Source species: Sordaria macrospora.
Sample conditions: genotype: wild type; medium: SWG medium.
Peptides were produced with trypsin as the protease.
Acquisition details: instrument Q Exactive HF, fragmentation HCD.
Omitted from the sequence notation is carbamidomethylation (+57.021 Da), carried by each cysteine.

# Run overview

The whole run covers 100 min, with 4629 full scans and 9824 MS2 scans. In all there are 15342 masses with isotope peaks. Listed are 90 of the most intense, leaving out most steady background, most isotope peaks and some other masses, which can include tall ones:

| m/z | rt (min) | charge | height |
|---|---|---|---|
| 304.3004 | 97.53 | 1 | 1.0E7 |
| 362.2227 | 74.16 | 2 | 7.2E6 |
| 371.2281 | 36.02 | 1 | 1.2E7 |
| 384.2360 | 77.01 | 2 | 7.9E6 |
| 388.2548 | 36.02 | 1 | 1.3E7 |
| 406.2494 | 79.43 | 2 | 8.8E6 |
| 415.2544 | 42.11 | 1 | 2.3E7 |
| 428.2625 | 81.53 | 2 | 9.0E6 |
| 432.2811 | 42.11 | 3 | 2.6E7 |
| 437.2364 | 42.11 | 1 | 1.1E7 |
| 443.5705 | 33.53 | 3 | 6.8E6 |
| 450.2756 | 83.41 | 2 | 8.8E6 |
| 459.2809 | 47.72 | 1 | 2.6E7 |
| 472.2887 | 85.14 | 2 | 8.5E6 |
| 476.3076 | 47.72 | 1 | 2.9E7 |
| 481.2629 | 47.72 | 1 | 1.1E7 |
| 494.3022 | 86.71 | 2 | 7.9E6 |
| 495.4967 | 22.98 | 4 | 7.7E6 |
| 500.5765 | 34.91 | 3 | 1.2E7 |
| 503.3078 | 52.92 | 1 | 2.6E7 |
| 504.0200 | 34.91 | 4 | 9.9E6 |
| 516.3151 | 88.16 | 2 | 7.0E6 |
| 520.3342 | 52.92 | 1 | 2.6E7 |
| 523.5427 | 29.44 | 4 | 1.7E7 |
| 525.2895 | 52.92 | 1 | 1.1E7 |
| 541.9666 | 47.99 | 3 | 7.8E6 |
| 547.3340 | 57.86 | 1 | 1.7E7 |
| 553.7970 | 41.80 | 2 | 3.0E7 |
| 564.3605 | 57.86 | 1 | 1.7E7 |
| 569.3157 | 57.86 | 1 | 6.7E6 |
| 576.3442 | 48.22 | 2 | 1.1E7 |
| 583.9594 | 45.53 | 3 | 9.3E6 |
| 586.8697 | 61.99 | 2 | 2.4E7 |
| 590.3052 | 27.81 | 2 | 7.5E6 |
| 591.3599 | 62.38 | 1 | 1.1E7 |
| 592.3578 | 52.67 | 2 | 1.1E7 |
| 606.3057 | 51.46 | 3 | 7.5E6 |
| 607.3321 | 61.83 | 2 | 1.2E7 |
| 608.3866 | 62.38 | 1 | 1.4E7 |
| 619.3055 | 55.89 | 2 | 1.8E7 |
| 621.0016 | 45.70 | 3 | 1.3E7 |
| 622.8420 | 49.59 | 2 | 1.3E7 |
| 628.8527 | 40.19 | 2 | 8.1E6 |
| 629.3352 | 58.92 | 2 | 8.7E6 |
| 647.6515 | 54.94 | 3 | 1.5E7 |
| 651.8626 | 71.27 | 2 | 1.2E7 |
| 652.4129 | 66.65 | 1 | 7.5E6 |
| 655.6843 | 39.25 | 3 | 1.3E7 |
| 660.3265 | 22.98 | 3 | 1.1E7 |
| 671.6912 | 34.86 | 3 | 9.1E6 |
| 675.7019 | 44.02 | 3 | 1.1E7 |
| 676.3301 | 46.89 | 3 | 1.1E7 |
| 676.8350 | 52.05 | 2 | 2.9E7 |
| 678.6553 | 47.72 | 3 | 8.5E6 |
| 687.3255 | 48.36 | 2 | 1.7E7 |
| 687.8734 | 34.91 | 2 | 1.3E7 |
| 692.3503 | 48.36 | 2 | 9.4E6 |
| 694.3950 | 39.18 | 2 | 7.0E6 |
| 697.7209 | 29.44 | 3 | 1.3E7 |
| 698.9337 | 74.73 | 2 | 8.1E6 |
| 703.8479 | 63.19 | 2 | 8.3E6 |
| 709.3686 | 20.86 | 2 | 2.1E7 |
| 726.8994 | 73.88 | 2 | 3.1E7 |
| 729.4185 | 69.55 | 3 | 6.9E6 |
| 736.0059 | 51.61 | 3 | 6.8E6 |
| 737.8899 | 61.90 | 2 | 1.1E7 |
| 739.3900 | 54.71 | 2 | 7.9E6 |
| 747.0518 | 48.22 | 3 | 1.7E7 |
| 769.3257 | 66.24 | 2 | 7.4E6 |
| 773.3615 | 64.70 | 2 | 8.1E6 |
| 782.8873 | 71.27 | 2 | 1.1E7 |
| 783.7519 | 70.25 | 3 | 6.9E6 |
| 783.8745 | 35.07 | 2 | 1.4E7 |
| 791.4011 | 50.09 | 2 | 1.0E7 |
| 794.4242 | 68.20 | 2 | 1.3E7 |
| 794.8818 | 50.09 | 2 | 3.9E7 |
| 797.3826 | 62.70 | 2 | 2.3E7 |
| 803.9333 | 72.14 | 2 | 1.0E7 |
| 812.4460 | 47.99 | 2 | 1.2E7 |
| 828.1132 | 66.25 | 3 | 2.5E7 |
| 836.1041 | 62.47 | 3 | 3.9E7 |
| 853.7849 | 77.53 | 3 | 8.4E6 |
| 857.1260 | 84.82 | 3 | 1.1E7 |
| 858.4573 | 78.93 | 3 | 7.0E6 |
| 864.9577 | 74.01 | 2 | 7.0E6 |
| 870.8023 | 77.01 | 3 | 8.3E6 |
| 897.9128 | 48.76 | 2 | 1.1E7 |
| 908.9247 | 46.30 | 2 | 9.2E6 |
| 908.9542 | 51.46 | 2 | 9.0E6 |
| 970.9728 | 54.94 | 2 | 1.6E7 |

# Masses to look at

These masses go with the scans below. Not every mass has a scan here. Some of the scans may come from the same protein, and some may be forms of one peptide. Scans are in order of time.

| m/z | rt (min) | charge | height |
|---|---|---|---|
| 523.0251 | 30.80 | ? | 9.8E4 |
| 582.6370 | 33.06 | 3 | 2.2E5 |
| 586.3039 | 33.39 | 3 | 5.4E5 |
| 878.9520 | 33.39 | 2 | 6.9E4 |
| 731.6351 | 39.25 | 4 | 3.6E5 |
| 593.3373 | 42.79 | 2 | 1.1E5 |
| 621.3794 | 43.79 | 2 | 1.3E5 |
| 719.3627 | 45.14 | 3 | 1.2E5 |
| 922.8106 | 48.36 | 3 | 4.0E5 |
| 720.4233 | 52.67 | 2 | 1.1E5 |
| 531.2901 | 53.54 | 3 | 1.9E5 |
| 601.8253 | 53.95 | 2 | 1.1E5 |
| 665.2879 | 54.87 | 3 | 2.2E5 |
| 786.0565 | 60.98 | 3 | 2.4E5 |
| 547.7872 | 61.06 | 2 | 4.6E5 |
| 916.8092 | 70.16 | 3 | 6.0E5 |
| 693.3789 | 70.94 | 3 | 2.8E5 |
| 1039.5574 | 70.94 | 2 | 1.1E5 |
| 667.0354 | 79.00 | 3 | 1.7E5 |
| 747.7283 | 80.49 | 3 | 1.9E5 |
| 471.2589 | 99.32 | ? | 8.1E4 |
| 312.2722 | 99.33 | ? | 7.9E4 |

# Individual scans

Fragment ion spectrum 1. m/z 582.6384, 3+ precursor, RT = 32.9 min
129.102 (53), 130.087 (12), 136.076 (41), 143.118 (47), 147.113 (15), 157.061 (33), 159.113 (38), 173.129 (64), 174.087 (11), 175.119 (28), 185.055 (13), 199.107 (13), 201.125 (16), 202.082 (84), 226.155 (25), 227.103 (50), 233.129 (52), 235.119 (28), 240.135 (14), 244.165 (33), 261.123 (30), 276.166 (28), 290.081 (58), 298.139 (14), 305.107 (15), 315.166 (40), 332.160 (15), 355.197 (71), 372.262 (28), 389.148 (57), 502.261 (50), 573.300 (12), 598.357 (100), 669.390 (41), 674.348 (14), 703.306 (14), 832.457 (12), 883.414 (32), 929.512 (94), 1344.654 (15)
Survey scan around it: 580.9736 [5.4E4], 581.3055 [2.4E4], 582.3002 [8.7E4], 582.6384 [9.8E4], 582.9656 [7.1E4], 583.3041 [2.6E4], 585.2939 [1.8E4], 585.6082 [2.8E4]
Interpretation: SNICEVLPYAPEKPK with an M+1 precursor, confident
Fragment annotation: [(598.357, "y(5)"), (929.512, "y(8)"), (202.082, "b(2)"), (355.197, "PEK internal"), (389.148, "CEV internal"), (129.102, "y(1)-18"), (669.390, "y(6)"), (136.076, "immonium Y"), (315.166, "b(3)"), (244.165, "y(2)"), (372.262, "y(3)"), (226.155, "y(2)-18"), (147.113, "y(1)"), (332.160, "PYA internal"), (703.306, "b(6)"), (298.139, "b(3)-17"), (185.055, "b(2)-17"), (832.457, "y(7)"), (130.087, "y(1)-17"), (174.087, "a(2)")]

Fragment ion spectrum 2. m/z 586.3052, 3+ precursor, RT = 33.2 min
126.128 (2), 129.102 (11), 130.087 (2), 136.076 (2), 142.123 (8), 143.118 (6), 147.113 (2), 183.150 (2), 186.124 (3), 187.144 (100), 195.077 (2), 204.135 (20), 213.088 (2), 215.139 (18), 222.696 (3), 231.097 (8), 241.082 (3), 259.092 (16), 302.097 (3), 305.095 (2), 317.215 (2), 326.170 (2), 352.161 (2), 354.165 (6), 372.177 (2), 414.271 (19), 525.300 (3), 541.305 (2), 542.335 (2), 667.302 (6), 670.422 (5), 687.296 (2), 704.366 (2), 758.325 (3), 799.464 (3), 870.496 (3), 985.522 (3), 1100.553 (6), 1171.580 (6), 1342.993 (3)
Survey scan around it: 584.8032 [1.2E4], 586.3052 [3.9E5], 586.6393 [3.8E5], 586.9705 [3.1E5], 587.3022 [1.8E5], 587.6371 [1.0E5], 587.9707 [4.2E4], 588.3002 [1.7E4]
Interpretation: TIEELADDAEKQPIGK, confident
Fragment annotation: [(187.144, "a(2)"), (204.135, "y(2)"), (414.271, "y(4)"), (215.139, "b(2)"), (259.092, "EE internal"), (129.102, "y(1)-18"), (231.097, "EE-28 internal"), (1100.553, "y(10)"), (1171.580, "y(11)"), (354.165, "IEE-18 internal"), (670.422, "y(6)"), (186.124, "y(2)-18"), (870.496, "y(8)"), (525.300, "y(5)-17"), (241.082, "EE-18 internal"), (302.097, "ADD internal"), (985.522, "y(9)"), (799.464, "y(7)"), (147.113, "y(1)"), (372.177, "IEE internal"), (542.335, "y(5)"), (130.087, "y(1)-17"), (326.170, "b(3)-18"), (317.215, "y(3)")]
Looks chimeric with: HDVTVDIQFYGHVTK, 3+, precursor 586.96. Ions: b(3) 352.161, y(5) 541.305, b(6) 667.302, y(6) 704.366

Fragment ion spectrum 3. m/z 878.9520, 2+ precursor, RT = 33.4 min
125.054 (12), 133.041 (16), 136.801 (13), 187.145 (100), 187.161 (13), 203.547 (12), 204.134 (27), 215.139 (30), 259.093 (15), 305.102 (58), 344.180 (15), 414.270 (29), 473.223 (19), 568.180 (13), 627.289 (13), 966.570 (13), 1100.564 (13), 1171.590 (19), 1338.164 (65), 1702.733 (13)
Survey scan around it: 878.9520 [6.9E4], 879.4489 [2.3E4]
The same neutral mass as scan 2, at another charge and at about the same time. Recurring here: scan 2's b(2), y(2), y(4), y(10) and y(11).
Interpretation: TIEELADDAEKQPIGK, fairly confident
Fragment annotation: [(187.145, "a(2)"), (215.139, "b(2)"), (414.270, "y(4)"), (204.134, "y(2)"), (1171.590, "y(11)"), (473.223, "b(4)"), (259.093, "EE internal"), (344.180, "b(3)"), (1100.564, "y(10)")]

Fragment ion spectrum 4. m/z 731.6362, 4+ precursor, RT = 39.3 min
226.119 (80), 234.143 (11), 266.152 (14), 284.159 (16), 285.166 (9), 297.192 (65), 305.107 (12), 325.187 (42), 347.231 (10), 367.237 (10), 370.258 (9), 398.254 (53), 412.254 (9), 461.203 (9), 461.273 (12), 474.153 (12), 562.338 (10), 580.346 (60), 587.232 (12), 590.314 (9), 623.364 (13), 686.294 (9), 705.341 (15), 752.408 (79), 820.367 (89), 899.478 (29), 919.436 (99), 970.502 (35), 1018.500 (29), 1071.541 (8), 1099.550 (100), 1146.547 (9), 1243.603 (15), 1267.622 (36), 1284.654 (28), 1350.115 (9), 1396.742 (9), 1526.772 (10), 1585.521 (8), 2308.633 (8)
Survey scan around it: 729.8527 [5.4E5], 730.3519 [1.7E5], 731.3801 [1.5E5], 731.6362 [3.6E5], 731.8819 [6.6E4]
Interpretation: RQIPGAEFAEPAKPSVPGAVVDDENLSK with an M+2 precursor, confident
Fragment annotation: [(1099.550, "b(10)"), (919.436, "y(8)"), (820.367, "y(7)"), (226.119, "PGA internal"), (752.408, "b(7)"), (297.192, "PAK internal"), (580.346, "PAKPSV internal"), (398.254, "b(3)"), (325.187, "VPGA internal"), (1267.622, "b(12)"), (970.502, "b(9)"), (899.478, "b(8)"), (1018.500, "y(9)"), (284.159, "PSV internal"), (1243.603, "y(12)"), (705.341, "y(6)"), (266.152, "PSV-18 internal"), (623.364, "b(6)"), (461.273, "y(4)"), (234.143, "y(2)"), (347.231, "y(3)"), (1526.772, "y(15)"), (590.314, "y(5)"), (412.254, "KPSV internal"), (1146.547, "y(11)"), (370.258, "a(3)"), (285.166, "b(2)"), (1071.541, "y(10)-18")]

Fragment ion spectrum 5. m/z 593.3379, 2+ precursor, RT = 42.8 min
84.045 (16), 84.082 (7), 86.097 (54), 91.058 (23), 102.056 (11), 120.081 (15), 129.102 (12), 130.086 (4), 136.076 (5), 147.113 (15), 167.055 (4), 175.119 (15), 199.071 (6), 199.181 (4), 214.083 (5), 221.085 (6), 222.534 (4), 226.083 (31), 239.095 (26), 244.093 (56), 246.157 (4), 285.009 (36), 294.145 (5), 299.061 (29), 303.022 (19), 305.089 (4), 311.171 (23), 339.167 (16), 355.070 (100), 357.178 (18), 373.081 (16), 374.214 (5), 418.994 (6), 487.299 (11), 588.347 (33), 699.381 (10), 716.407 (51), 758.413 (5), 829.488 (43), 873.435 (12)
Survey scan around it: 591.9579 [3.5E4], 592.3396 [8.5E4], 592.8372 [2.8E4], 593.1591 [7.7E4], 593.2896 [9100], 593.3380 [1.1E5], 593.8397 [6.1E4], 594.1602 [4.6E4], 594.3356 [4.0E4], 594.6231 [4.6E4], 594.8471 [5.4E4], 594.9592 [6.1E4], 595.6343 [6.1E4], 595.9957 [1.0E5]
Interpretation: ENILQTLQAR, fairly confident
Fragment annotation: [(244.093, "b(2)"), (86.097, "immonium L/I"), (716.407, "y(6)"), (829.488, "y(7)"), (588.347, "y(5)"), (226.083, "b(2)-18"), (357.178, "b(3)"), (84.045, "immonium E-18"), (339.167, "b(3)-18"), (175.119, "y(1)"), (102.056, "a(1)"), (487.299, "y(4)"), (374.214, "y(3)"), (246.157, "y(2)")]

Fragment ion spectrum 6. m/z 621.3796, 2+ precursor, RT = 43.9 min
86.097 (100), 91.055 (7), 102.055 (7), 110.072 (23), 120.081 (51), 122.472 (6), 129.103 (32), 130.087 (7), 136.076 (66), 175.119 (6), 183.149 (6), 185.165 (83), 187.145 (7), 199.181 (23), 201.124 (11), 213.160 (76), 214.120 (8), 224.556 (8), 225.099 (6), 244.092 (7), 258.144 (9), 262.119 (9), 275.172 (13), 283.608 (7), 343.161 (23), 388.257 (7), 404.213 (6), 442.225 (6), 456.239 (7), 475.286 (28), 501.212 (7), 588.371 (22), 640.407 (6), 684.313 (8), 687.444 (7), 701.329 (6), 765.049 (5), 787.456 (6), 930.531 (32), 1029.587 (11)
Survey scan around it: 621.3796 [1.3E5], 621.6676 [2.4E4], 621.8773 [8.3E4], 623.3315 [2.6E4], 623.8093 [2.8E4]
Interpretation: VLVNEVISLQK, confident
Fragment annotation: [(86.097, "immonium L/I"), (185.165, "a(2)"), (213.160, "b(2)"), (930.531, "y(8)"), (129.103, "y(1)-18"), (475.286, "y(4)"), (343.161, "VNE internal"), (588.371, "y(5)"), (275.172, "y(2)"), (1029.587, "y(9)"), (201.124, "IS internal"), (258.144, "y(2)-17"), (214.120, "VN internal"), (244.092, "NE internal"), (102.055, "immonium E"), (388.257, "y(3)"), (687.444, "y(6)"), (130.087, "y(1)-17")]

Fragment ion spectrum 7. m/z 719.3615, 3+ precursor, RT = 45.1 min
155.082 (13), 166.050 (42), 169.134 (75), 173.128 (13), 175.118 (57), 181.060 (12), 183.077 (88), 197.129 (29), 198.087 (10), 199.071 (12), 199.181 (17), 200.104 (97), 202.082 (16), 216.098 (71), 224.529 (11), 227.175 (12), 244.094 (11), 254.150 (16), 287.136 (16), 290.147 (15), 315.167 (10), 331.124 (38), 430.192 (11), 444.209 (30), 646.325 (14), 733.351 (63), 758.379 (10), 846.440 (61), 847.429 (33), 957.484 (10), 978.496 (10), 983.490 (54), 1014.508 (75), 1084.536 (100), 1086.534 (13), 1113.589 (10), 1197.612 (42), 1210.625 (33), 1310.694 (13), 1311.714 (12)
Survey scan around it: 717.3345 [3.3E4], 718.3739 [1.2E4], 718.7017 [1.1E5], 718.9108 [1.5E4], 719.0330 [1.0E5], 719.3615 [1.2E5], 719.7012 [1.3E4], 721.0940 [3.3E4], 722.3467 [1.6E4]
Interpretation: AQSQVSN(+0.98)ELITHLSNIEDR with an M+1 precursor, leaning; alternatively AQSQ(+0.98)VSNELITHLSNIEDR with an M+1 precursor, doubtful
Fragment annotation (top candidate): [(1084.536, "y(9)"), (200.104, "b(2)"), (183.077, "b(2)-17"), (216.098, "QS internal"), (733.351, "y(6)"), (846.440, "y(7)"), (175.118, "y(1)"), (983.490, "y(8)"), (1197.612, "y(10)"), (444.209, "SNIE internal"), (199.181, "LI-28 internal"), (287.136, "b(3)"), (202.082, "SN internal"), (290.147, "y(2)"), (646.325, "y(5)"), (1310.694, "y(11)"), (227.175, "LI internal"), (430.192, "QVSN(+0.98) internal"), (315.167, "SQV internal"), (978.496, "y(17)^2"), (198.087, "QS-18 internal")]

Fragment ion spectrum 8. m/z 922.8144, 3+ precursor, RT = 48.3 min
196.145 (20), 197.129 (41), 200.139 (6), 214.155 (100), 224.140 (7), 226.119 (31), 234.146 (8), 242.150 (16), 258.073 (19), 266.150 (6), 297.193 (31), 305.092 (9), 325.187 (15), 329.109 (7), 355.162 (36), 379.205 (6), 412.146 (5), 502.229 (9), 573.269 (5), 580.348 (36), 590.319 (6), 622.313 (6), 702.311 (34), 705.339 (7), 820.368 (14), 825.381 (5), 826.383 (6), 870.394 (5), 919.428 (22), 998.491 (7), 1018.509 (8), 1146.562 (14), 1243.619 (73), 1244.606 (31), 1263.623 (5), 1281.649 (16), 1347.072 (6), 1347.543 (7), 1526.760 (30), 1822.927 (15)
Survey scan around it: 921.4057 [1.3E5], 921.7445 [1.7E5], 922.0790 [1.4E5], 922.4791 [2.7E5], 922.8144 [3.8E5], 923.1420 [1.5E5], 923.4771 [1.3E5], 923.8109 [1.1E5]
Interpretation: QIPGAEFAEPAKPSVPGAVVDDENLSK with an M+1 precursor, fairly confident
Fragment annotation: [(214.155, "a(2)"), (1243.619, "y(12)"), (197.129, "VP internal"), (355.162, "PGAE internal"), (580.348, "PAKPSV internal"), (297.193, "PAK internal"), (226.119, "PGA internal"), (1526.760, "y(15)"), (919.428, "y(8)"), (242.150, "b(2)"), (1822.927, "y(18)"), (325.187, "VPGA internal"), (1146.562, "y(11)"), (820.368, "y(7)"), (502.229, "PGAEF internal"), (234.146, "y(2)"), (1018.509, "y(9)"), (705.339, "y(6)"), (224.140, "b(2)-18"), (622.313, "y(12)^2"), (200.139, "AK internal"), (590.319, "y(5)"), (379.205, "b(4)-17"), (573.269, "PGAEFA internal")]

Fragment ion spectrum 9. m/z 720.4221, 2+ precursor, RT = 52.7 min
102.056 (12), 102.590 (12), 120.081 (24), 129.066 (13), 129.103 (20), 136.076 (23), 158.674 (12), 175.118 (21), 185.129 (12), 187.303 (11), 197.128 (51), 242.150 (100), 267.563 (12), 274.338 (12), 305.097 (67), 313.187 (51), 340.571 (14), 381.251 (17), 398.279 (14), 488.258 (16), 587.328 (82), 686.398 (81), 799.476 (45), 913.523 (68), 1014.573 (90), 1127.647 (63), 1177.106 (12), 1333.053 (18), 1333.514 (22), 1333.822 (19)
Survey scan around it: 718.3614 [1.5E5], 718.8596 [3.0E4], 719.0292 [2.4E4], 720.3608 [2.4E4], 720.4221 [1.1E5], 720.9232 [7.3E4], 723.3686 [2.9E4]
Interpretation: AGLALTNLVVNAQR, confident
Fragment annotation: [(242.150, "b(3)"), (1014.573, "y(9)"), (587.328, "y(5)"), (686.398, "y(6)"), (913.523, "y(8)"), (1127.647, "y(10)"), (313.187, "b(4)"), (799.476, "y(7)"), (175.118, "y(1)"), (488.258, "y(4)"), (129.066, "b(2)"), (185.129, "LA internal")]

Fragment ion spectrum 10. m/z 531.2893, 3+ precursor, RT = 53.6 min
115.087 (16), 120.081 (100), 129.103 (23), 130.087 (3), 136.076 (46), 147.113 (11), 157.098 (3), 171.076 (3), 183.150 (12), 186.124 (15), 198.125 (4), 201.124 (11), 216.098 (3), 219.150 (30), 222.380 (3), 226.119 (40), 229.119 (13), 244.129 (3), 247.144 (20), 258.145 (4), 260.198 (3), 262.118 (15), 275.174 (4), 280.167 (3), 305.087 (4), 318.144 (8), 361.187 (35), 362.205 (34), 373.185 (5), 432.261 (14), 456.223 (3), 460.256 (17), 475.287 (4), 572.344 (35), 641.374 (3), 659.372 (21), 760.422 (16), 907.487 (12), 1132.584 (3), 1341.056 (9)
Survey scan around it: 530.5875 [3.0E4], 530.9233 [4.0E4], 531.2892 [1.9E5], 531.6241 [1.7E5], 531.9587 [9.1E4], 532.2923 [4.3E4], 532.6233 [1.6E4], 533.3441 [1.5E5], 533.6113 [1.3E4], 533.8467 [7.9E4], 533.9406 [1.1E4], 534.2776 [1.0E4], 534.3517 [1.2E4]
Interpretation: VFNVPQFTSPISQK, confident
Fragment annotation: [(120.081, "immonium F"), (226.119, "PQ internal"), (361.187, "b(3)"), (572.344, "y(5)"), (362.205, "y(3)"), (219.150, "a(2)"), (129.103, "y(1)-18"), (659.372, "y(6)"), (247.144, "b(2)"), (460.256, "b(4)"), (760.422, "y(7)"), (262.118, "FN internal"), (432.261, "a(4)"), (907.487, "y(8)"), (147.113, "y(1)"), (201.124, "IS internal"), (373.185, "PQF internal"), (475.287, "y(4)"), (275.174, "y(2)"), (258.145, "y(2)-17"), (198.125, "PQ-28 internal"), (130.087, "y(1)-17"), (216.098, "SQ internal"), (1132.584, "y(10)")]

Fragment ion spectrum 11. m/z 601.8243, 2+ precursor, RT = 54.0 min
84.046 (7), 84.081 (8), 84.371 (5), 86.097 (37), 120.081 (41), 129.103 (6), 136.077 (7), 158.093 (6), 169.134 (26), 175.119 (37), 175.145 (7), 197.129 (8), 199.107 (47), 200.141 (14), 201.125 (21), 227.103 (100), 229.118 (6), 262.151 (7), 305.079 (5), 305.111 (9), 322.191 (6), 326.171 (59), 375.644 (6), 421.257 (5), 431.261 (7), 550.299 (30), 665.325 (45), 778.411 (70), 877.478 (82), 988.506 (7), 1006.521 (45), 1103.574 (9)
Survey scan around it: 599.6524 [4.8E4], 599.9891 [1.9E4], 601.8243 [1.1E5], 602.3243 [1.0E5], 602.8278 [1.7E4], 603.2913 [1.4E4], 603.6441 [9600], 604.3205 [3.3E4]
Interpretation: VPEVIDEVFR, confident
Fragment annotation: [(227.103, "PE internal"), (877.478, "y(7)"), (778.411, "y(6)"), (326.171, "b(3)"), (199.107, "PE-28 internal"), (665.325, "y(5)"), (1006.521, "y(8)"), (120.081, "immonium F"), (175.119, "y(1)"), (86.097, "immonium L/I"), (550.299, "y(4)"), (169.134, "a(2)"), (201.125, "EV-28 internal"), (1103.574, "y(9)"), (197.129, "b(2)"), (84.046, "immonium E-18"), (988.506, "y(8)-18"), (158.093, "y(1)-17"), (229.118, "EV internal"), (322.191, "y(2)"), (421.257, "y(3)")]

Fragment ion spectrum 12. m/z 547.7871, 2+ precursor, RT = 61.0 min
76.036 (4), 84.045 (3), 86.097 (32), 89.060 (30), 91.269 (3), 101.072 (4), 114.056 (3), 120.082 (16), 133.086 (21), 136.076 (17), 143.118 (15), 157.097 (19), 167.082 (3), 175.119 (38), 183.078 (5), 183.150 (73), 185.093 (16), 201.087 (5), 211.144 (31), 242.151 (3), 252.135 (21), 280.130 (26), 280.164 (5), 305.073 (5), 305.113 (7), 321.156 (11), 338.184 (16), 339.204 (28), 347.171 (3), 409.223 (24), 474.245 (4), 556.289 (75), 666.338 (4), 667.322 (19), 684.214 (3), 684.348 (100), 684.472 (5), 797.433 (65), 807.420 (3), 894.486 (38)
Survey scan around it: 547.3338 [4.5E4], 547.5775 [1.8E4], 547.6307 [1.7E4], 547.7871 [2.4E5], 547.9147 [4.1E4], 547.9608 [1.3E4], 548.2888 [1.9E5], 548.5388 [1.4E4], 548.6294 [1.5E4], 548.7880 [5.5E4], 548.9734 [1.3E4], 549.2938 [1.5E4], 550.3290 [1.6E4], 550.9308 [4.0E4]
Interpretation: (+42.01)-ASPLQFAYR, confident
Fragment annotation: [(684.348, "y(5)"), (556.289, "y(4)"), (183.150, "PL-28 internal"), (797.433, "y(6)"), (894.486, "y(7)"), (175.119, "y(1)"), (86.097, "immonium L/I"), (211.144, "PL internal"), (339.204, "PLQ internal"), (280.130, "b(3)-18"), (409.223, "y(3)"), (157.097, "SP-28 internal"), (667.322, "y(5)-17"), (136.076, "immonium Y"), (120.082, "immonium F"), (338.184, "y(2)"), (185.093, "SP internal"), (321.156, "y(2)-17"), (183.078, "b(2)-18"), (201.087, "b(2)"), (101.072, "immonium Q"), (84.045, "immonium Q-17"), (114.056, "b(1)"), (167.082, "SP-18 internal"), (242.151, "LQ internal"), (347.171, "QFA internal")]

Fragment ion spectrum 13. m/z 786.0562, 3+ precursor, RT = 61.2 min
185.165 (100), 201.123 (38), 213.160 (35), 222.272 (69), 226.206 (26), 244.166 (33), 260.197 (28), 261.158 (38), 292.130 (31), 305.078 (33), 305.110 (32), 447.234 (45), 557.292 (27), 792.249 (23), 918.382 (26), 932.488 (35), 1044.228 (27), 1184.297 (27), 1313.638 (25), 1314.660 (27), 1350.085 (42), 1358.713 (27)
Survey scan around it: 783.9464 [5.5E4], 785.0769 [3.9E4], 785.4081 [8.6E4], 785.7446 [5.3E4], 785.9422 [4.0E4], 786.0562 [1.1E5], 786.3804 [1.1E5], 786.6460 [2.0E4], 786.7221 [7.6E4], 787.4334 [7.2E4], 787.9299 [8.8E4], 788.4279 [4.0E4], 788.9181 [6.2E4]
Interpretation: IVTNEVQFYQSDDLGTVWNK, fairly confident
Fragment annotation: [(185.165, "a(2)"), (447.234, "y(3)"), (261.158, "y(2)"), (213.160, "b(2)"), (932.488, "y(8)"), (557.292, "b(5)")]

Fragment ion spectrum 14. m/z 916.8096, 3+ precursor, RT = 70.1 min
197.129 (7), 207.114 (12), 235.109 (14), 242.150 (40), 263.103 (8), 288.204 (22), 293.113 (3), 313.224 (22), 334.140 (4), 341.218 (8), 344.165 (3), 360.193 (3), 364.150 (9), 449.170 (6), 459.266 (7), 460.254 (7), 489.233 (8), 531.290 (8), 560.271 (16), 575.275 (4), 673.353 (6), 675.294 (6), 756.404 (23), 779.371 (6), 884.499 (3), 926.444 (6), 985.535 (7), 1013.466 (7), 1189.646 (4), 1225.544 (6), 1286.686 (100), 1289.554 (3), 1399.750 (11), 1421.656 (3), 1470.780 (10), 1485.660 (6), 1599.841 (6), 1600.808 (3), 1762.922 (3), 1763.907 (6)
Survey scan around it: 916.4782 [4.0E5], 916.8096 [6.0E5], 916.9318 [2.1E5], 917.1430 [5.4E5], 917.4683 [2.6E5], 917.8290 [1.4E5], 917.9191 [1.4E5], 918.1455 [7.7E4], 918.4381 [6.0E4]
Interpretation: AIGVFDADPVYEALPGFTKPAEGNLR with an M+1 precursor, confident
Fragment annotation: [(1286.686, "y(12)"), (242.150, "b(3)"), (756.404, "y(7)"), (288.204, "y(2)"), (313.224, "a(4)"), (560.271, "PVYEA internal"), (235.109, "FD-28 internal"), (1399.750, "y(13)"), (1470.780, "y(14)"), (364.150, "YEA internal"), (489.233, "PVYE internal"), (263.103, "FD internal"), (341.218, "b(4)"), (531.290, "PGFTK internal"), (197.129, "PV internal"), (459.266, "y(4)"), (985.535, "y(9)"), (449.170, "FDAD internal"), (1599.841, "y(15)"), (673.353, "PVYEAL internal"), (1189.646, "y(11)"), (334.140, "FDA internal"), (1762.922, "y(16)"), (360.193, "PVY internal"), (884.499, "y(8)"), (293.113, "YE internal")]

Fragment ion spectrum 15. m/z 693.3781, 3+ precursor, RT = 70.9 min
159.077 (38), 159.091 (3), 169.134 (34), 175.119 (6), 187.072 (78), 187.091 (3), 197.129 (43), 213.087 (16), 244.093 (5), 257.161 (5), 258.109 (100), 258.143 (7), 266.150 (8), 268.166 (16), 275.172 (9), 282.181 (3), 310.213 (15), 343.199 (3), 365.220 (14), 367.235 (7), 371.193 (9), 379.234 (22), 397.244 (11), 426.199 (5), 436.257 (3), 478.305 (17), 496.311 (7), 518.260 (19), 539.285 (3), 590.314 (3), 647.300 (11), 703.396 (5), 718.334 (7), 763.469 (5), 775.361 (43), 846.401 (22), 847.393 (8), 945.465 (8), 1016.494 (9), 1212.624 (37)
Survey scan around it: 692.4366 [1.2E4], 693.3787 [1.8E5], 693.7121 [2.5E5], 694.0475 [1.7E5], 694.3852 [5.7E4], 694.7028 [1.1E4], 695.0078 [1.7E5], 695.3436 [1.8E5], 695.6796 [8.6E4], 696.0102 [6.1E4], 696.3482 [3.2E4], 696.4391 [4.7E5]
Interpretation: DAALPVISVPVAVAGAEGGEQK, confident
Fragment annotation: [(258.109, "b(3)"), (187.072, "b(2)"), (775.361, "y(8)"), (197.129, "PV internal"), (159.077, "a(2)"), (1212.624, "y(13)"), (169.134, "PV-28 internal"), (846.401, "y(9)"), (518.260, "y(5)"), (268.166, "PVA internal"), (310.213, "LPV internal"), (647.300, "y(6)"), (397.244, "PVIS internal"), (371.193, "b(4)"), (1016.494, "y(11)"), (275.172, "y(2)"), (945.465, "y(10)"), (258.143, "y(2)-17"), (496.311, "PVISV internal"), (367.235, "VPVA internal"), (718.334, "y(7)"), (257.161, "y(2)-18"), (244.093, "EGG internal"), (282.181, "ALP internal"), (343.199, "a(4)")]

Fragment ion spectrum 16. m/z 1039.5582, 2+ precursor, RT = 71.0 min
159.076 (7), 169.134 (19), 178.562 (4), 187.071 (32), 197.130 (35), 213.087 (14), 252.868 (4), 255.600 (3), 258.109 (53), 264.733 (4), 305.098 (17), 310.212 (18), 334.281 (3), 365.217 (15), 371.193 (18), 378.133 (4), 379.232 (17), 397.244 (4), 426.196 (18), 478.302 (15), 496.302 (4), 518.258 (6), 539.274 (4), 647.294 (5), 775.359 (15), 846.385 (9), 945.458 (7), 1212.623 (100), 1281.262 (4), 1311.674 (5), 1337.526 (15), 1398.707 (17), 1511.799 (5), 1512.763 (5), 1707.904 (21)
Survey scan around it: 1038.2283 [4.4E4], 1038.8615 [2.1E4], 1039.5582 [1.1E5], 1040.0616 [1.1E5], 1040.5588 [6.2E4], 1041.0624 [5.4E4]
Same neutral mass as scan 15, in a different charge state and at about the same time. Recurring here: scan 15's b(3), b(4), y(5), y(6), y(8), y(9), y(10) and y(13).
Interpretation: DAALPVISVPVAVAGAEGGEQK, confident
Fragment annotation: [(1212.623, "y(13)"), (258.109, "b(3)"), (197.130, "PV internal"), (187.071, "b(2)"), (1707.904, "y(18)"), (169.134, "PV-28 internal"), (371.193, "b(4)"), (310.212, "LPV internal"), (1398.707, "y(15)"), (775.359, "y(8)"), (846.385, "y(9)"), (945.458, "y(10)"), (159.076, "a(2)"), (518.258, "y(5)"), (1311.674, "y(14)"), (1511.799, "y(16)"), (647.294, "y(6)"), (397.244, "PVIS internal")]

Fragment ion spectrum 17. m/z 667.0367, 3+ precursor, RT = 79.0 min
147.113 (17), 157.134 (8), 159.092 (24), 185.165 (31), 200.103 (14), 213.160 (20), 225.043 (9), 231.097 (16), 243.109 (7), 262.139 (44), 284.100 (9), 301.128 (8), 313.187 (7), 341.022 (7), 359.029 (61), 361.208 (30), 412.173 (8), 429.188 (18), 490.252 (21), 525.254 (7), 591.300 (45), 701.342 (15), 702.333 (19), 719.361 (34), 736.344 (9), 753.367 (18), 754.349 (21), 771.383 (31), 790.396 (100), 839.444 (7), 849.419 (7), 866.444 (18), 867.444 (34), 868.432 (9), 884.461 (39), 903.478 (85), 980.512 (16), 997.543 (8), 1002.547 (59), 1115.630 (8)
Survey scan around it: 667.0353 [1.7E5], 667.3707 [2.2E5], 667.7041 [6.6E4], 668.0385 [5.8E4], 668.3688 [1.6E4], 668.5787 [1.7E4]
Interpretation: WNQLGTALIVLAQTEVDK, confident
Fragment annotation: [(790.396, "y(7)"), (903.478, "y(8)"), (1002.547, "y(9)"), (591.300, "y(5)"), (262.139, "y(2)"), (884.461, "b(8)"), (867.444, "b(8)-17"), (719.361, "y(6)"), (185.165, "IV-28 internal"), (771.383, "b(7)"), (361.208, "y(3)"), (159.092, "immonium W"), (754.349, "b(7)-17"), (490.252, "y(4)"), (213.160, "IV internal"), (702.333, "y(6)-17"), (753.367, "b(7)-18"), (866.444, "b(8)-18"), (429.188, "b(3)"), (147.113, "y(1)"), (980.512, "b(9)-17"), (231.097, "TE internal"), (701.342, "y(6)-18"), (200.103, "AQ internal"), (284.100, "b(2)-17"), (997.543, "b(9)"), (1115.630, "y(10)"), (301.128, "b(2)"), (313.187, "LAQ internal"), (243.109, "NQ internal")]

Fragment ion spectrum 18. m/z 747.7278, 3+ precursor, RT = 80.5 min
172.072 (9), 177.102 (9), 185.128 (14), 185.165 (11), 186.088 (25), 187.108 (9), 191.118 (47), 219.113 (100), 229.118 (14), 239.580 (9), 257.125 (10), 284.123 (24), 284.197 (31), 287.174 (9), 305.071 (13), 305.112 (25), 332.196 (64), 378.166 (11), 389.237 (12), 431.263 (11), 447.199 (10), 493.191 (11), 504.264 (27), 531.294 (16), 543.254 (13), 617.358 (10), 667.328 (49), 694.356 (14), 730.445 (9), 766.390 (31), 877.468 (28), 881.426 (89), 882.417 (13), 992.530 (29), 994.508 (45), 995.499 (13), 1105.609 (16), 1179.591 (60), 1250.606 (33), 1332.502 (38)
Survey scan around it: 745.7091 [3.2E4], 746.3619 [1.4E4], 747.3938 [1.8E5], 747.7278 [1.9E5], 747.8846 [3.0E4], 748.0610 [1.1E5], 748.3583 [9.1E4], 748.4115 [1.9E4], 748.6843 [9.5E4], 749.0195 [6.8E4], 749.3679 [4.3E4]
Interpretation: FALVAGFGNLAGQIDVYDLEK with an M+1 precursor, confident
Fragment annotation: [(219.113, "b(2)"), (881.426, "y(7)"), (332.196, "b(3)"), (1179.591, "y(10)"), (667.328, "y(5)"), (191.118, "a(2)"), (994.508, "y(8)"), (1250.606, "y(11)"), (284.197, "ALV internal"), (766.390, "y(6)"), (877.468, "b(9)"), (504.264, "y(4)"), (186.088, "GQ internal"), (229.118, "ID internal"), (185.128, "AL internal"), (389.237, "y(3)"), (378.166, "DVY internal"), (431.263, "b(4)"), (493.191, "DVYD internal"), (257.125, "AGQ internal"), (172.072, "GN internal")]

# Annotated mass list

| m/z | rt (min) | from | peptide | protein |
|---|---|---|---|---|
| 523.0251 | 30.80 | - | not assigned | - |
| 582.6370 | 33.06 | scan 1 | SNICEVLPYAPEKPK with an M+1 precursor | Chromatin remodeling complex subunit (A0A8S8ZGI1) |
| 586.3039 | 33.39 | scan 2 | TIEELADDAEKQPIGK | Eukaryotic translation initiation factor 2A (A0A8S8ZIL4) |
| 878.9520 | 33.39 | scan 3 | TIEELADDAEKQPIGK | Eukaryotic translation initiation factor 2A (A0A8S8ZIL4) |
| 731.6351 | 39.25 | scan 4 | RQIPGAEFAEPAKPSVPGAVVDDENLSK with an M+2 precursor | Eukaryotic translation initiation factor 2A (A0A8S8ZIL4) |
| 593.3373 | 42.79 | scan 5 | ENILQTLQAR | Chromatin remodeling complex subunit (A0A8S8ZGI1) |
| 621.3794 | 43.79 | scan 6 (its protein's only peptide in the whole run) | VLVNEVISLQK | Transcription factor (A0A8S8ZNS9) (rests on one peptide) |
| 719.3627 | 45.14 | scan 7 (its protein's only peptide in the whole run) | AQSQVSN(+0.98)ELITHLSNIEDR with an M+1 precursor (uncertain) | Transcription factor (A0A8S8ZNS9) (rests on one peptide) |
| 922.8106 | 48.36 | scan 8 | QIPGAEFAEPAKPSVPGAVVDDENLSK with an M+1 precursor | Eukaryotic translation initiation factor 2A (A0A8S8ZIL4) |
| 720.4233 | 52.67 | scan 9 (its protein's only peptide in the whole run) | AGLALTNLVVNAQR | DNA helicase (A0A8S8ZBL5) (rests on one peptide) |
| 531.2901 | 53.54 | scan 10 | VFNVPQFTSPISQK | Eukaryotic translation initiation factor 2A (A0A8S8ZIL4) |
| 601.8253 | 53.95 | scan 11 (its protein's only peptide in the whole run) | VPEVIDEVFR | Probable vacuolar protein sorting-associated protein 16 homolog (A0A8S8ZK09) (rests on one peptide) |
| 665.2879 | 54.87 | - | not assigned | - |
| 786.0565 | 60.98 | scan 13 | IVTNEVQFYQSDDLGTVWNK | Eukaryotic translation initiation factor 2A (A0A8S8ZIL4) |
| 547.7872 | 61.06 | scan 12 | (+42.01)-ASPLQFAYR | Eukaryotic translation initiation factor 2A (A0A8S8ZIL4) |
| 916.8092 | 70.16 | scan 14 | AIGVFDADPVYEALPGFTKPAEGNLR with an M+1 precursor | Eukaryotic translation initiation factor 2A (A0A8S8ZIL4) |
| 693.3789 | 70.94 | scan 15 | DAALPVISVPVAVAGAEGGEQK | Chromatin remodeling complex subunit (A0A8S8ZGI1) |
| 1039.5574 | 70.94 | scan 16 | DAALPVISVPVAVAGAEGGEQK | Chromatin remodeling complex subunit (A0A8S8ZGI1) |
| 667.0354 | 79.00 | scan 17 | WNQLGTALIVLAQTEVDK | Eukaryotic translation initiation factor 2A (A0A8S8ZIL4) |
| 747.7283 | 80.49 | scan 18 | FALVAGFGNLAGQIDVYDLEK with an M+1 precursor | Eukaryotic translation initiation factor 2A (A0A8S8ZIL4) |
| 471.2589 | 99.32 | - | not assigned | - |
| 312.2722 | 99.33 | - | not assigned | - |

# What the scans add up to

- Scans 1, 5, 15 and 16: 3 peptides of Chromatin remodeling complex subunit (SMACR_09332, A0A8S8ZGI1). These scans cover residues 63-84, 273-287 and 590-599 of its 754 residues.
- Scans 2, 3, 4, 8, 10, 12, 13, 14, 17 and 18: 9 peptides of Eukaryotic translation initiation factor 2A (SMACR_06419, A0A8S8ZIL4). These scans cover residues 2-10, 14-39, 112-127, 150-169, 204-217, 229-246, 330-350 and 497-524 of its 674 residues.
- Scans 6 and 7: 2 peptides of Transcription factor (SMACR_08303, A0A8S8ZNS9). These scans cover residues 173-183 and 187-205 of its 664 residues.